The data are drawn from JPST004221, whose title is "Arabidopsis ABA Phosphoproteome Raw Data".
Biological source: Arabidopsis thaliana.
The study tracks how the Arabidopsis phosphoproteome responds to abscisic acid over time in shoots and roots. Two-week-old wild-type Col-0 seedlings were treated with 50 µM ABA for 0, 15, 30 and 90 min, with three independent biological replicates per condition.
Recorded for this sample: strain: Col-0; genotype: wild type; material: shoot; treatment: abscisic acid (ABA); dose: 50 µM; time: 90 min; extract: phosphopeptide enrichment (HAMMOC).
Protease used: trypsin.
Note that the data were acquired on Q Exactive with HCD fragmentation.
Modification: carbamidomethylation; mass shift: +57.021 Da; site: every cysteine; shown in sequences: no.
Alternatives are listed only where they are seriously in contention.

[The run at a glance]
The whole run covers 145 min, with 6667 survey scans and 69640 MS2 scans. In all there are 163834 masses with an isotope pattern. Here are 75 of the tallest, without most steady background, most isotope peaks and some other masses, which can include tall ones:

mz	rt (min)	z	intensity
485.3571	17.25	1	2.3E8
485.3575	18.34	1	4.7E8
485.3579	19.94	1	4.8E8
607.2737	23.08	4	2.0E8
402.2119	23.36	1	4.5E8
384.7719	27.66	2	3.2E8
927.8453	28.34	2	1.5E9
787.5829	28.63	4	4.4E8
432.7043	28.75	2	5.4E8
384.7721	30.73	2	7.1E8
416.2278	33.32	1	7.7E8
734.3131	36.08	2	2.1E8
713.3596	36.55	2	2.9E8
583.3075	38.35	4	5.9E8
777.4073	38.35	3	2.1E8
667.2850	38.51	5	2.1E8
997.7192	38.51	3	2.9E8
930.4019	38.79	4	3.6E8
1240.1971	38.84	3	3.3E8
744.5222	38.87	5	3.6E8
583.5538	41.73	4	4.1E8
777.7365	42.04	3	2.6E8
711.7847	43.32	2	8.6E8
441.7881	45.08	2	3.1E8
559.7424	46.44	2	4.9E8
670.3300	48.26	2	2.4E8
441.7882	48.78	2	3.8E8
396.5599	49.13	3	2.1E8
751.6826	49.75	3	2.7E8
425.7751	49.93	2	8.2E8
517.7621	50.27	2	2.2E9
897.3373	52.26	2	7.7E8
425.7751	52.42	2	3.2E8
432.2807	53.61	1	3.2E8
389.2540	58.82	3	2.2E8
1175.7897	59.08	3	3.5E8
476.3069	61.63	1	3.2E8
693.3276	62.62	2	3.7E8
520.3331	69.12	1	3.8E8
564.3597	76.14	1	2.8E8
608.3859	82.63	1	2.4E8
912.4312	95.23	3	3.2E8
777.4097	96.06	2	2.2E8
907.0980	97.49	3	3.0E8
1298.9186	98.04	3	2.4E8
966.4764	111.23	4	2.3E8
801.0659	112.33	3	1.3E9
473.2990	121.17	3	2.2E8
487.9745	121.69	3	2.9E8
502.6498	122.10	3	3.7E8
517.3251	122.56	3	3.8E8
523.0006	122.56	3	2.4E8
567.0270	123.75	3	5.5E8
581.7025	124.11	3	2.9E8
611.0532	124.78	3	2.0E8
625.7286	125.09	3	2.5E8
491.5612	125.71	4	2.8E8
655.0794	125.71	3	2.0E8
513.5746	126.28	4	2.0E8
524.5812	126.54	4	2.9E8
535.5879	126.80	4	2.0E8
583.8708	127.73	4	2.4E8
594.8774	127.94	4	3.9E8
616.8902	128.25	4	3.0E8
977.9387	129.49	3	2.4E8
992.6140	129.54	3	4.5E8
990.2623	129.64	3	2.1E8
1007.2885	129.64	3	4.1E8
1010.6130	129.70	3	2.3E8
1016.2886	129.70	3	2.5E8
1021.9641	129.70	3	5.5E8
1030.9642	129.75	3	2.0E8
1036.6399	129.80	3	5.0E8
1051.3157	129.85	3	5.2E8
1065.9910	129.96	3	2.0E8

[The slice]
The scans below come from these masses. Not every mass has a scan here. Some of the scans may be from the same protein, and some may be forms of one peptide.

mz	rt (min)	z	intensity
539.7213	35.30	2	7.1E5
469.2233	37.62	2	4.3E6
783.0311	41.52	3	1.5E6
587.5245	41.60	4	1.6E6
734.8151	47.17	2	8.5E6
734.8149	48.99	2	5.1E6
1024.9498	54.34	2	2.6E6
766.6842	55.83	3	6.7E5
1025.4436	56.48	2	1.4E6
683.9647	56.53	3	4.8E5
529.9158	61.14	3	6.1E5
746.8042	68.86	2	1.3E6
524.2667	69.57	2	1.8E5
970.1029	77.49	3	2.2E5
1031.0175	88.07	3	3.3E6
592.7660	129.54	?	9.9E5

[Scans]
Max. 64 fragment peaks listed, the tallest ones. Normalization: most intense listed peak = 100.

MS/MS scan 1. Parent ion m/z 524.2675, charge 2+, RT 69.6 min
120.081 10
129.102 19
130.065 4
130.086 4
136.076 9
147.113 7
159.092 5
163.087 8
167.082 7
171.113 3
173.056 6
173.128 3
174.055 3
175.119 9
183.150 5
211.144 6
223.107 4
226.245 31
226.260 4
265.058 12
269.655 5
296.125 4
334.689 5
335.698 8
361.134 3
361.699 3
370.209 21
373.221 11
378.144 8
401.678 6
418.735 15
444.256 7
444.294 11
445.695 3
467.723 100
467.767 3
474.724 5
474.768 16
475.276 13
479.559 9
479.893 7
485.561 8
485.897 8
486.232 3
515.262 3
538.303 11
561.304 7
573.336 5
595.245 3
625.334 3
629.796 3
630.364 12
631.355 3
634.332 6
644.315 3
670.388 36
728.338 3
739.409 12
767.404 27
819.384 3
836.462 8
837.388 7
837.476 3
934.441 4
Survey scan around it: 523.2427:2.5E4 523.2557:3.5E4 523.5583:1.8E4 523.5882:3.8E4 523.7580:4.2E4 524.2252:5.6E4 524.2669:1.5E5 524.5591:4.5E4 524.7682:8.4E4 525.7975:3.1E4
Fragment matches: 175.119 y1, 444.294 y4, 573.336 y5, 670.388 y6, 335.698 y6++, 837.388 y7, 934.441 y8, 467.723 y8++, 211.144 b2, 378.144 b3, 739.409 y7-H3PO4, 819.384 y7-H2O, 370.209 y7-H3PO4++, 836.462 y8-H3PO4, 418.735 y8-H3PO4++, 183.150 a2, 475.276 prec-H3PO4++, 515.262 prec-H2O++, 171.113 GL internal, 265.058 PS(ph) internal
Leading candidate: IPS(ph)PEGLVR
Conf.: 0.99

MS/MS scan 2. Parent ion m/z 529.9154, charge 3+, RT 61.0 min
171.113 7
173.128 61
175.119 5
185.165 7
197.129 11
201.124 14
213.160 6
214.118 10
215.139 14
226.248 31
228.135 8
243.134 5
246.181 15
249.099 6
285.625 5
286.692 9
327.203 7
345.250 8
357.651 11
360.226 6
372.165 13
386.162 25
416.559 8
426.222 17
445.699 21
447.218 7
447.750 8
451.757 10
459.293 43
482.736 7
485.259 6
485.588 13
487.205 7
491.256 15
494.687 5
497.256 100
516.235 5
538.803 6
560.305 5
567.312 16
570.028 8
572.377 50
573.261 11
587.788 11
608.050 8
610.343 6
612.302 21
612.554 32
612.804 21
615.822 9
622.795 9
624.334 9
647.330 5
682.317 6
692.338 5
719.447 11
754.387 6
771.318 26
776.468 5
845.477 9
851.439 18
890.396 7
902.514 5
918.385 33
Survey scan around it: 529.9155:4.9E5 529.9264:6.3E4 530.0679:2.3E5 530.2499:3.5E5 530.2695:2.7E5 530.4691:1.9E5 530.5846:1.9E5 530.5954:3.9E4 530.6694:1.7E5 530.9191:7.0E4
Fragment matches: 246.181 y2, 345.250 y3, 173.128 y3++, 459.293 y4, 572.377 y5, 286.692 y5++, 719.447 y6, 360.226 y6++, 776.468 y7, 447.218 y12+++, 249.099 b2, 386.162 b3, 487.205 b4, 902.514 y9-H3PO4, 451.757 y9-H3PO4++, 285.625 b5-H2O++, 357.651 b7-H3PO4++, 771.318 b8-H3PO4, 918.385 b9-H3PO4, 516.235 b10-H3PO4++, 573.261 b11-H3PO4++, 622.795 b12-H3PO4++, 497.256 prec-H3PO4+++, 214.118 NV internal, 228.135 IN internal, 327.203 INV internal
Leading candidate: (pyro)-QHHTTGS(ph)GFINVVK
Conf.: 0.50
Alternatives: (pyro)-QHHTT(ph)GSGFINVVK (prob. 0.45)
The fragments leave the site open.

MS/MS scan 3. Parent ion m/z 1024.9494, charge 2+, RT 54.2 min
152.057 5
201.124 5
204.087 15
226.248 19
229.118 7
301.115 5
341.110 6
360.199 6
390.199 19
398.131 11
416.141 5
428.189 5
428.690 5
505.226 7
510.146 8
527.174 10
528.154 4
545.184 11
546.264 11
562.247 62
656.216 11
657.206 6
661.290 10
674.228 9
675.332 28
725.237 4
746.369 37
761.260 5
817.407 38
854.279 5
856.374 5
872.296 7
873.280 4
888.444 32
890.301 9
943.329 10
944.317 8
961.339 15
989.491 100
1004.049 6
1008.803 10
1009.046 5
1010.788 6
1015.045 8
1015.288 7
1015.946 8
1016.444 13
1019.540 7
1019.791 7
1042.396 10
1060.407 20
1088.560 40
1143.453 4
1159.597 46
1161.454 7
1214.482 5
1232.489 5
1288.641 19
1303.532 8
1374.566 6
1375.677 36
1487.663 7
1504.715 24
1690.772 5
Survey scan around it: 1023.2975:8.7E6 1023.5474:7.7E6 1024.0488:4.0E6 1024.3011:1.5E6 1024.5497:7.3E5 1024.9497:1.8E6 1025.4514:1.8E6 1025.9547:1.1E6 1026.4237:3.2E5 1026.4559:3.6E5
Fragment matches: 390.199 y4, 505.226 y5, 562.247 y6, 675.332 y7, 746.369 y8, 817.407 y9, 888.444 y10, 989.491 y11, 1088.560 y12, 1159.597 y13, 1288.641 y14, 1375.677 y15, 1504.715 y16, 1690.772 y18, 416.141 b4, 545.184 b5, 674.228 b6, 761.260 b7, 890.301 b8, 961.339 b9, 1060.407 b10, 1161.454 b11, 1232.489 b12, 1303.532 b13, 1374.566 b14, 1487.663 b15, 341.110 b3-H2O, 398.131 b4-H2O, 527.174 b5-H2O, 528.154 b5-NH3, 656.216 b6-H2O, 657.206 b6-NH3, 872.296 b8-H2O, 873.280 b8-NH3, 943.329 b9-H2O, 944.317 b9-NH3, 1042.396 b10-H2O, 1143.453 b11-H2O, 1214.482 b12-H2O, 1015.946 prec-H2O++, 1016.444 prec-NH3++, 201.124 VT internal, 301.115 NGE internal
Leading candidate: EDNGEESEAVTAAAIGDGGEK
Conf.: 0.99

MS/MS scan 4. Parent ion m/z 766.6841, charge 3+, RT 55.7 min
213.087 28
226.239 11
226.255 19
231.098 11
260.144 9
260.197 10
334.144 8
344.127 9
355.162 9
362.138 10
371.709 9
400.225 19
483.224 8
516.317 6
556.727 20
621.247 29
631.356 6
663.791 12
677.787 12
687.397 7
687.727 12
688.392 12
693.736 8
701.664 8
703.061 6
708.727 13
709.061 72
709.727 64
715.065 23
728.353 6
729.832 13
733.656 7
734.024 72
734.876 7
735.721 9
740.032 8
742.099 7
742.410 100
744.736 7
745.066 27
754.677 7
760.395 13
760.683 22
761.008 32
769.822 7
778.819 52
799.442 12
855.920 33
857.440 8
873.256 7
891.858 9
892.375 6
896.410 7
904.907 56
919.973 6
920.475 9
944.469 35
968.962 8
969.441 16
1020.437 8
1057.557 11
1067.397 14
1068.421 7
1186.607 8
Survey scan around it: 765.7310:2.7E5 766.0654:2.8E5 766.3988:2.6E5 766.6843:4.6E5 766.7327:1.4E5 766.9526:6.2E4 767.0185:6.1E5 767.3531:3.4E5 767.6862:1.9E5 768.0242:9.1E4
Fragment matches: 260.197 y2, 516.317 y4, 742.410 y6, 371.709 y6++, 857.440 y7, 944.469 y8, 1057.557 y9, 1186.607 y10, 904.907 y15++, 968.962 y16++, 231.098 b2, 362.138 b3, 556.727 b9++, 621.247 b10++, 677.787 b11++, 778.819 b13++, 891.858 b15++, 855.920 y15-H3PO4++, 919.973 y16-H3PO4++, 213.087 b2-H2O, 344.127 b3-H2O, 892.375 b7-H2O, 729.832 b13-H3PO4++, 769.822 b13-H2O++, 334.144 a3, 734.024 prec-H3PO4+++, 760.683 prec-H2O+++, 761.008 prec-NH3+++, 260.144 MK internal, 355.162 PEQ internal, 483.224 PEQQ internal, 920.475 y16-H3PO4++ isotope
Leading candidate: (ac)-STMKPS(ph)RSDEISDPEQQIK
Conf.: 0.55
Alternatives: (ac)-STMKPSRS(ph)DEISDPEQQIK (prob. 0.40)
The fragments leave the site open.

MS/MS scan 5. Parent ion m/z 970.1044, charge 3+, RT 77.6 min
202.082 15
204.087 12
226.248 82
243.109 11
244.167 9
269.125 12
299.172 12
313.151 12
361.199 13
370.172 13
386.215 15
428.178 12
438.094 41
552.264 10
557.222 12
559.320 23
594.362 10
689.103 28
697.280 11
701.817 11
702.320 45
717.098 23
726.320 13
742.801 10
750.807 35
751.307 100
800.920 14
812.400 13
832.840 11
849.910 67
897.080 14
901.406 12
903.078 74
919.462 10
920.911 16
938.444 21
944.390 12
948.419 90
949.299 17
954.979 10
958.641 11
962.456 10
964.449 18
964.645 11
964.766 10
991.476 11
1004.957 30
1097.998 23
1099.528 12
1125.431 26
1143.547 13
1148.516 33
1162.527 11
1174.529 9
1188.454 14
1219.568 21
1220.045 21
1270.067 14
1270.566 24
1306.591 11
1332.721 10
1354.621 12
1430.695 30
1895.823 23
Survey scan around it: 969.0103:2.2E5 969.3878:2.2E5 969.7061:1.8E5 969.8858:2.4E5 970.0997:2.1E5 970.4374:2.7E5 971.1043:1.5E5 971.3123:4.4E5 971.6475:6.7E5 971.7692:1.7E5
Fragment matches: 386.215 y3, 991.476 y9, 1895.823 y17, 948.419 y17++, 1004.957 y18++, 1097.998 y19++, 1162.527 y20++, 1270.067 y22++, 903.078 y24+++, 202.082 b2, 370.172 b4, 697.280 b7-NH3, 1270.566 y22++ isotope
Leading candidate: SNPATNEWIPATEEDFDSESSSKPNR
Conf.: 0.90

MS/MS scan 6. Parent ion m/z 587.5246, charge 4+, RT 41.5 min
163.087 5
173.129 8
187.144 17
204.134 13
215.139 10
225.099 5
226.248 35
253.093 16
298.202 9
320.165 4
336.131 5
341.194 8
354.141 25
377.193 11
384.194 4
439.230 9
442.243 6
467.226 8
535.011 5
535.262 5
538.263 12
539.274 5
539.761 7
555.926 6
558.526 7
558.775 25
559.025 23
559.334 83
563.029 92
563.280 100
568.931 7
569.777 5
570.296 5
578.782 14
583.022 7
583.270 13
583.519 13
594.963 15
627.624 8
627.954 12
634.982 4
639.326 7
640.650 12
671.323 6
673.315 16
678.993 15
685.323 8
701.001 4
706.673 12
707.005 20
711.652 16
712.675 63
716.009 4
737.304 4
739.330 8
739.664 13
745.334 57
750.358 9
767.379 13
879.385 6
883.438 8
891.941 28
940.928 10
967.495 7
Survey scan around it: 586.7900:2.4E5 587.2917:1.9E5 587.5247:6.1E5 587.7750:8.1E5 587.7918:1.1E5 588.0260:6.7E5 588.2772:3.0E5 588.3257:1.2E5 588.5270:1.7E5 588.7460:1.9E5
Fragment matches: 204.134 y2, 341.194 y3, 442.243 y4, 570.296 y5, 737.304 y6, 940.928 y16++, 627.624 y16+++, 673.315 y17+++, 711.652 y18+++, 745.334 y19+++, 215.139 b2, 467.226 b4, 879.385 b8, 685.323 b12++, 639.326 y6-H3PO4, 320.165 y6-H3PO4++, 767.379 y7-H3PO4, 384.194 y7-H3PO4++, 967.495 y9-H3PO4, 891.941 y16-H3PO4++, 187.144 a2, 439.230 a4, 563.029 prec-H3PO4++++, 583.022 prec-H2O++++, 583.270 prec-NH3++++, 336.131 TDH-H2O internal, 354.141 TDH internal, 563.280 prec-H3PO4++++ isotope, 583.519 prec-NH3++++ isotope, 627.954 y16+++ isotope
Leading candidate: ITDHPEADKFQSLQS(ph)QTHGK
Conf.: 0.98

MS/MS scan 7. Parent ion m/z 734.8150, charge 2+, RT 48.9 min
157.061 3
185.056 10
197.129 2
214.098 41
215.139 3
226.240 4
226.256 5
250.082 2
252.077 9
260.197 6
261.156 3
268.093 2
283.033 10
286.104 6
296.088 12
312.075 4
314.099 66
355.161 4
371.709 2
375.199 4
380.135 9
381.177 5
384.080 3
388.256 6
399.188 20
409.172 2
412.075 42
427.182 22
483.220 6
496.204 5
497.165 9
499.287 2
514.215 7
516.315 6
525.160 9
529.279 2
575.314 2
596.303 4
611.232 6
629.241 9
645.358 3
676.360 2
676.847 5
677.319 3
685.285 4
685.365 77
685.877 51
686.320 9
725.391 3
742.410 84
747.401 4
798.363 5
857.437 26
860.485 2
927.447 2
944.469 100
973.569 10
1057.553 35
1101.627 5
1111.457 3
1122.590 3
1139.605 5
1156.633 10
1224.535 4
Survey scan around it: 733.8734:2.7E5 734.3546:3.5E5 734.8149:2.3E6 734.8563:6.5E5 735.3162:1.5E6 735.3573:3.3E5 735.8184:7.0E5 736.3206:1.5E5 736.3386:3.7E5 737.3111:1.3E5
Fragment matches: 260.197 y2, 388.256 y3, 516.315 y4, 645.358 y5, 742.410 y6, 371.709 y6++, 857.437 y7, 944.469 y8, 1057.553 y9, 529.279 y9++, 283.033 b2, 412.075 b3, 525.160 b4, 499.287 y4-NH3, 927.447 y8-NH3, 185.056 b2-H3PO4, 314.099 b3-H3PO4, 427.182 b4-H3PO4, 514.215 b5-H3PO4, 629.241 b6-H3PO4, 1111.457 b10-H3PO4, 1224.535 b11-H3PO4, 384.080 a3, 497.165 a4, 355.161 PEQ internal, 483.220 PEQQ internal, 596.303 PEQQI internal
Leading candidate: S(ph)DEISDPEQQIK
Conf.: 0.99

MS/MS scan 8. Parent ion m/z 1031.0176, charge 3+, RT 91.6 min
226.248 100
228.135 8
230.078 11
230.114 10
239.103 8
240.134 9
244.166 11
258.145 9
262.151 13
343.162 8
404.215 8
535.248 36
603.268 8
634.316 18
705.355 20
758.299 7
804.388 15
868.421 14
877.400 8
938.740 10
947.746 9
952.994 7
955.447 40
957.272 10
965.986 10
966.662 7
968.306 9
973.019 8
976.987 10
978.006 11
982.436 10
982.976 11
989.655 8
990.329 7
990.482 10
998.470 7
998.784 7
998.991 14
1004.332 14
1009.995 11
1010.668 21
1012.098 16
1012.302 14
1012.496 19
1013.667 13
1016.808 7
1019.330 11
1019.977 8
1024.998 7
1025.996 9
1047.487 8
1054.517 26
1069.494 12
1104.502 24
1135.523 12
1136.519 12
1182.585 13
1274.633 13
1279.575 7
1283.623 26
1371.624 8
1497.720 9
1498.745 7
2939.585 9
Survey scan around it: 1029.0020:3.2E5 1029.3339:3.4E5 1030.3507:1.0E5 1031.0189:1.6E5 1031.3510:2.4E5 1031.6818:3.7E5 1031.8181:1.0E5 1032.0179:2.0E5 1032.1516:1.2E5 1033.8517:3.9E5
Fragment matches: -
Leading candidate: no confident match

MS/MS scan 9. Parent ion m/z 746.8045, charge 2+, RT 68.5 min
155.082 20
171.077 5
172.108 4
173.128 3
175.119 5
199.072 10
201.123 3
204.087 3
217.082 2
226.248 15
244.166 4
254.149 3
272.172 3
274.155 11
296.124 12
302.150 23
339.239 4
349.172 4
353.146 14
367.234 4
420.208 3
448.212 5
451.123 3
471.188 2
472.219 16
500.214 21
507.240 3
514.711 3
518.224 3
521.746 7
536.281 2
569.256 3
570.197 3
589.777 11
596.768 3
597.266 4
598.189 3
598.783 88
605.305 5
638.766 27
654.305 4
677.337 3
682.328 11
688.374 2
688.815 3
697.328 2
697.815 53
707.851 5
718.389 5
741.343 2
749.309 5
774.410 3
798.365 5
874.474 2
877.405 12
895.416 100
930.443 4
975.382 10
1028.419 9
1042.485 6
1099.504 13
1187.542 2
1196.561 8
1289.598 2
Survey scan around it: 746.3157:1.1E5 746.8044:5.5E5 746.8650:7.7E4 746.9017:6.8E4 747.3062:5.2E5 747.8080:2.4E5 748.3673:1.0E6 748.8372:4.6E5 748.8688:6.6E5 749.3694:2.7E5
Fragment matches: 349.172 y3, 420.208 y4, 507.240 y5, 654.305 y6, 741.343 y7, 798.365 y8, 895.416 y9, 448.212 y9++, 1042.485 y10, 521.746 y10++, 1099.504 y11, 1196.561 y12, 598.783 y12++, 451.123 b4, 598.189 b5, 877.405 y9-H2O, 589.777 y12-H2O++, 199.072 b2-H3PO4, 296.124 b3-H3PO4, 353.146 b4-H3PO4, 500.214 b5-H3PO4, 597.266 b6-H3PO4, 570.197 a5, 697.815 prec-H3PO4++, 155.082 PG internal, 302.150 PGF internal
Leading candidate: S(ph)EPGFPGSFSASDK
Conf.: 0.99

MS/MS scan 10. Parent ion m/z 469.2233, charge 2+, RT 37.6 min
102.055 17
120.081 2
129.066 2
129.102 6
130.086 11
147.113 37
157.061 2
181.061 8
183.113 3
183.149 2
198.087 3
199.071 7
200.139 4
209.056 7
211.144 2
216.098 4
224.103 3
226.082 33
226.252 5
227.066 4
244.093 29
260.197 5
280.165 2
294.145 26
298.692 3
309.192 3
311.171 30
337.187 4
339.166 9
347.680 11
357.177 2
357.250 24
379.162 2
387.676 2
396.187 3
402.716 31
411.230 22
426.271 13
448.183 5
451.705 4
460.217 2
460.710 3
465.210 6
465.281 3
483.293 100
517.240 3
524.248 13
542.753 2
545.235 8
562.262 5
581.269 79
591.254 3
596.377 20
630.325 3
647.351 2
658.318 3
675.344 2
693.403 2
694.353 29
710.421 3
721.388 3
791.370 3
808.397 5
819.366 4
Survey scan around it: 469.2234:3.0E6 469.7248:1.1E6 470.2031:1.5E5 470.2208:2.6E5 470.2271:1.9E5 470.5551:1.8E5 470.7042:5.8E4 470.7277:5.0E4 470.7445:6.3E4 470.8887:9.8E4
Fragment matches: 147.113 y1, 260.197 y2, 357.250 y3, 524.248 y4, 581.269 y5, 694.353 y6, 347.680 y6++, 808.397 y7, 244.093 b2, 357.177 b3, 129.102 y1-H2O, 130.086 y1-NH3, 426.271 y4-H3PO4, 483.293 y5-H3PO4, 596.377 y6-H3PO4, 298.692 y6-H3PO4++, 710.421 y7-H3PO4, 791.370 y7-NH3, 226.082 b2-H2O, 227.066 b2-NH3, 339.166 b3-H2O, 396.187 b4-H2O, 102.055 a1, 216.098 a2, 460.217 prec-H2O++, 460.710 prec-NH3++, 183.149 PL-CO internal, 211.144 PL internal
Leading candidate: ENIGS(ph)PLK
Conf.: 0.99

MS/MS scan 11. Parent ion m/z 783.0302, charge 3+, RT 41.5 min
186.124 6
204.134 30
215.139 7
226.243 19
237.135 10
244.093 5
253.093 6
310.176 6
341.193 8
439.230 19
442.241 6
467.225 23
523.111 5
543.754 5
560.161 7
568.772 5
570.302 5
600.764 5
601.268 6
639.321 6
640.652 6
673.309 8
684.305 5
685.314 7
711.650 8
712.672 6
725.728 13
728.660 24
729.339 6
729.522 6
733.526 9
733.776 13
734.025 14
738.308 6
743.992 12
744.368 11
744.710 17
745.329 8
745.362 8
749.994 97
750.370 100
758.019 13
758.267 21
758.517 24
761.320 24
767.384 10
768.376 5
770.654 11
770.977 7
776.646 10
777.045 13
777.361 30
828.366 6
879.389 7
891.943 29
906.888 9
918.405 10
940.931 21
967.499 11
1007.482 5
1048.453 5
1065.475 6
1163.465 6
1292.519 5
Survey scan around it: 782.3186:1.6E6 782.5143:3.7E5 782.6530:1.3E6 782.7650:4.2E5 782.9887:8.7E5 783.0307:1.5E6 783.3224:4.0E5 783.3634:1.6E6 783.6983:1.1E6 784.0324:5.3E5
Same neutral mass as scan 6, in a different charge state and at about the same time. Recurring here: that scan's y2, y3, y4, y5, y16++, y17+++, y18+++ and y19+++.
Fragment matches: 204.134 y2, 341.193 y3, 442.241 y4, 570.302 y5, 1065.475 y9, 940.931 y16++, 673.309 y17+++, 711.650 y18+++, 745.329 y19+++, 215.139 b2, 467.225 b4, 879.389 b8, 1007.482 b9, 186.124 y2-H2O, 639.321 y6-H3PO4, 767.384 y7-H3PO4, 967.499 y9-H3PO4, 1048.453 y9-NH3, 891.943 y16-H3PO4++, 568.772 b10-H2O++, 439.230 a4, 750.370 prec-H3PO4+++, 777.361 prec-NH3+++
Leading candidate: ITDHPEADKFQSLQS(ph)QTHGK
Conf.: 0.95

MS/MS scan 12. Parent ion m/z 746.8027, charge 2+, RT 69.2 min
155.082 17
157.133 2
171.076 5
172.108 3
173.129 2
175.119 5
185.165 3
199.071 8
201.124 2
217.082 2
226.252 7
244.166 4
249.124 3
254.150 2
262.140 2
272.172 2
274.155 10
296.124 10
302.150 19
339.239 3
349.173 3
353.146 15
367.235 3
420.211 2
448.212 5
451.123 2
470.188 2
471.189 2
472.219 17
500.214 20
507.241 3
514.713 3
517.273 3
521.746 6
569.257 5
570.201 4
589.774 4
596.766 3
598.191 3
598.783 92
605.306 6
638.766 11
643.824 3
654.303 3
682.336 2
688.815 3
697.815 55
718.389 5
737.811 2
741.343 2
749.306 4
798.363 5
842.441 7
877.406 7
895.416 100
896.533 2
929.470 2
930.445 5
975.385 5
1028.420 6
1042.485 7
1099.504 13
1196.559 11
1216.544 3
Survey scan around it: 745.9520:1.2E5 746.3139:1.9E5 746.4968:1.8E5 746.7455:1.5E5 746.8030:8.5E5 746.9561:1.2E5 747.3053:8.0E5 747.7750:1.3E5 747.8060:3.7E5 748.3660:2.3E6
Same precursor as scan 9. Recurring here: scan 9's y8, y9, y9++, y10, y10++, y11, y12 and y12++.
Fragment matches: 262.140 y2, 349.173 y3, 420.211 y4, 507.241 y5, 654.303 y6, 741.343 y7, 798.363 y8, 895.416 y9, 448.212 y9++, 1042.485 y10, 521.746 y10++, 1099.504 y11, 1196.559 y12, 598.783 y12++, 451.123 b4, 598.191 b5, 877.406 y9-H2O, 589.774 y12-H2O++, 199.071 b2-H3PO4, 296.124 b3-H3PO4, 353.146 b4-H3PO4, 500.214 b5-H3PO4, 697.815 prec-H3PO4++, 155.082 PG internal, 302.150 PGF internal
Leading candidate: S(ph)EPGFPGSFSASDK
Conf.: 0.99

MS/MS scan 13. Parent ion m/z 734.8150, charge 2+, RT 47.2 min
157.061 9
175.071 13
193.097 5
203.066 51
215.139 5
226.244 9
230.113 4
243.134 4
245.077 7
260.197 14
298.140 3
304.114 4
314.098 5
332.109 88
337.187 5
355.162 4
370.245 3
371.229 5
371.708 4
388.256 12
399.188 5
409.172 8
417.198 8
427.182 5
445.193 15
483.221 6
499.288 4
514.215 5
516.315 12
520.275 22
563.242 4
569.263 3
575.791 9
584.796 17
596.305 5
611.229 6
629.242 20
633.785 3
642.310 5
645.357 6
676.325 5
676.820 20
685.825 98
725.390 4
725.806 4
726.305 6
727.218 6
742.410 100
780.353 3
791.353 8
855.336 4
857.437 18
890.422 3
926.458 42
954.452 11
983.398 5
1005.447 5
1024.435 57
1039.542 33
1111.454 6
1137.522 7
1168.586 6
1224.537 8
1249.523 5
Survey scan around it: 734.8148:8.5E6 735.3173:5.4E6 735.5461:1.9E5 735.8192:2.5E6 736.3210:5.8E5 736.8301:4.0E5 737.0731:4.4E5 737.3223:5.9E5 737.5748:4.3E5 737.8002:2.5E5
The same precursor as scan 7, but 2 min earlier. A modification may sit on another residue here, which would move the fragments between the two sites. The peaks in common include that scan's y2, y3, y4, y5, y6, y6++ and y7.
Fragment matches: 260.197 y2, 388.256 y3, 516.315 y4, 645.357 y5, 742.410 y6, 371.708 y6++, 857.437 y7, 1024.435 y8, 1137.522 y9, 569.263 y9++, 633.785 y10++, 203.066 b2, 332.109 b3, 445.193 b4, 727.218 b6, 370.245 y3-H2O, 371.229 y3-NH3, 499.288 y4-NH3, 725.390 y6-NH3, 926.458 y8-H3PO4, 1039.542 y9-H3PO4, 520.275 y9-H3PO4++, 1168.586 y10-H3PO4, 584.796 y10-H3PO4++, 642.310 y11-H3PO4++, 314.098 b3-H2O, 427.182 b4-H2O, 514.215 b5-H3PO4, 629.242 b6-H3PO4, 855.336 b8-H3PO4, 983.398 b9-H3PO4, 1111.454 b10-H3PO4, 1224.537 b11-H3PO4, 175.071 a2, 304.114 a3, 417.198 a4, 685.825 prec-H3PO4++, 725.806 prec-H2O++, 726.305 prec-NH3++, 215.139 EI-CO internal, 243.134 EI internal, 245.077 DE internal, 355.162 PEQ internal, 483.221 PEQQ internal, 596.305 PEQQI internal
Leading candidate: SDEIS(ph)DPEQQIK
Conf.: 0.99

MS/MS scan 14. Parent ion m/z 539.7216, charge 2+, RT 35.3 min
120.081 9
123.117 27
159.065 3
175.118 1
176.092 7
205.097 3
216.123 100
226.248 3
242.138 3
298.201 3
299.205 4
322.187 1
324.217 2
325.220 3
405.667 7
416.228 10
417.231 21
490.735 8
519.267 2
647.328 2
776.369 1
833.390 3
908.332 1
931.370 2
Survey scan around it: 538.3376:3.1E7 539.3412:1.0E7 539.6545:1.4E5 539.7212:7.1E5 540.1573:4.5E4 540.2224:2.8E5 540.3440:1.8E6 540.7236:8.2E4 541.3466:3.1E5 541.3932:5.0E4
Fragment matches: 175.118 y1, 322.187 y2, 931.370 y7, 205.097 b2, 519.267 y4-H3PO4, 647.328 y5-H3PO4, 776.369 y6-H3PO4, 833.390 y7-H3PO4, 490.735 prec-H3PO4++, 120.081 imm F
Leading candidate: FGEQQS(ph)FR
Conf.: 0.90

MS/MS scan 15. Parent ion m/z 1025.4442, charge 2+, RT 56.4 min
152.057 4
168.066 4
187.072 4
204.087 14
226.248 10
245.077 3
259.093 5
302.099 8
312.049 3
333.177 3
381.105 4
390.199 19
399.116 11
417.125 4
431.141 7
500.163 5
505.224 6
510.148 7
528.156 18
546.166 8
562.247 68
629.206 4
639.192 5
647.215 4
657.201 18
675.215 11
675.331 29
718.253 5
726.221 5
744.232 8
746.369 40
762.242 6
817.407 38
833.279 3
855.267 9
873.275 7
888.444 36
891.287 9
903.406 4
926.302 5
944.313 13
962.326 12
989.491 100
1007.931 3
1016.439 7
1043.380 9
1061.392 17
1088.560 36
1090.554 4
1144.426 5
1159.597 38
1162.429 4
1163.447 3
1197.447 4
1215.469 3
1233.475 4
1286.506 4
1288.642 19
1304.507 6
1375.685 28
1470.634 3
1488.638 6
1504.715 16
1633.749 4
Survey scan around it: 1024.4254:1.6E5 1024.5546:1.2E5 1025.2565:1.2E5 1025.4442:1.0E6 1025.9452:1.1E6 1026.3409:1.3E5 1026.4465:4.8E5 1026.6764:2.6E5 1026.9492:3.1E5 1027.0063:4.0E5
Relative to scan 3, the neutral mass is about 0.99 Da heavier. Shared peaks include scan 3's y8, y9, y10, y11, y12, y13, y14 and y16. Moved by the same mass: scan 3's b4 to 417.125, b5 to 546.166, b6 to 675.215, b7 to 762.242, b8 to 891.287.
Fragment matches: 333.177 y3, 390.199 y4, 505.224 y5, 562.247 y6, 675.331 y7, 746.369 y8, 817.407 y9, 888.444 y10, 989.491 y11, 1088.560 y12, 1159.597 y13, 1288.642 y14, 1504.715 y16, 1633.749 y17, 903.406 y19++, 245.077 b2, 417.125 b4, 546.166 b5, 675.215 b6, 762.242 b7, 891.287 b8, 962.326 b9, 1061.392 b10, 1162.429 b11, 1233.475 b12, 1304.507 b13, 1488.638 b15, 399.116 b4-H2O, 528.156 b5-H2O, 657.201 b6-H2O, 744.232 b7-H2O, 873.275 b8-H2O, 944.313 b9-H2O, 1043.380 b10-H2O, 1144.426 b11-H2O, 1215.469 b12-H2O, 1286.506 b13-H2O, 1470.634 b15-H2O, 647.215 a6, 1016.439 prec-H2O++, 187.072 GE internal, 259.093 EE internal, 302.099 N(deam)GE internal, 431.141 N(deam)GEE internal
Leading candidate: EDN(deam)GEESEAVTAAAIGDGGEK
Conf.: 0.98

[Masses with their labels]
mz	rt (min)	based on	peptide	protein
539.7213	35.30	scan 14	FGEQQS(ph)FR	MSL9
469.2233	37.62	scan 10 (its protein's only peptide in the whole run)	ENIGS(ph)PLK	AT4g12340/T4C9_180 (Q9STH7) (rests on one peptide)
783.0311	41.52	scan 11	ITDHPEADKFQSLQS(ph)QTHGK	hypothetical protein (A0A7G2F438)
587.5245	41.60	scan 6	ITDHPEADKFQSLQS(ph)QTHGK	hypothetical protein (A0A7G2F438)
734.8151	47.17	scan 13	SDEIS(ph)DPEQQIK	hypothetical protein (A0A7G2F438)
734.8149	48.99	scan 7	S(ph)DEISDPEQQIK	hypothetical protein (A0A7G2F438)
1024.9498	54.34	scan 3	EDNGEESEAVTAAAIGDGGEK	hypothetical protein (A0A7G2F438)
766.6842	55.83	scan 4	(ac)-STMKPS(ph)RSDEISDPEQQIK (site uncertain)	hypothetical protein (A0A7G2F438)
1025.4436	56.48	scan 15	EDN(deam)GEESEAVTAAAIGDGGEK	hypothetical protein (A0A7G2F438)
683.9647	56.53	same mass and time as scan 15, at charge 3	EDN(deam)GEESEAVTAAAIGDGGEK	hypothetical protein (A0A7G2F438)
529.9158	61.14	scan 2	(pyro)-QHHTTGS(ph)GFINVVK (site uncertain)	hypothetical protein (A0A7G2F438)
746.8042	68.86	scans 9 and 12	S(ph)EPGFPGSFSASDK	hypothetical protein (A0A7G2F438)
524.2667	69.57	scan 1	IPS(ph)PEGLVR	MSL9
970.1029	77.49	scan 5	SNPATNEWIPATEEDFDSESSSKPNR	hypothetical protein (A0A7G2F438)
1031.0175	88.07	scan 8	unknown	-
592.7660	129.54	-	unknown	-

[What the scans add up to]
- Scans 1 and 14: 2 peptides of Mechanosensitive ion channel protein 9 (MSL9, Q84M97). These scans cover residues 72-80 and 96-103 of its 742 residues.
- Scans 2, 3, 4, 5, 6, 7, 9, 11, 12, 13 and 15: 7 peptides of hypothetical protein (At4g37300, A0A7G2F438). These scans cover residues 2-20, 43-76, 105-139 and 144-169 of its 173 residues.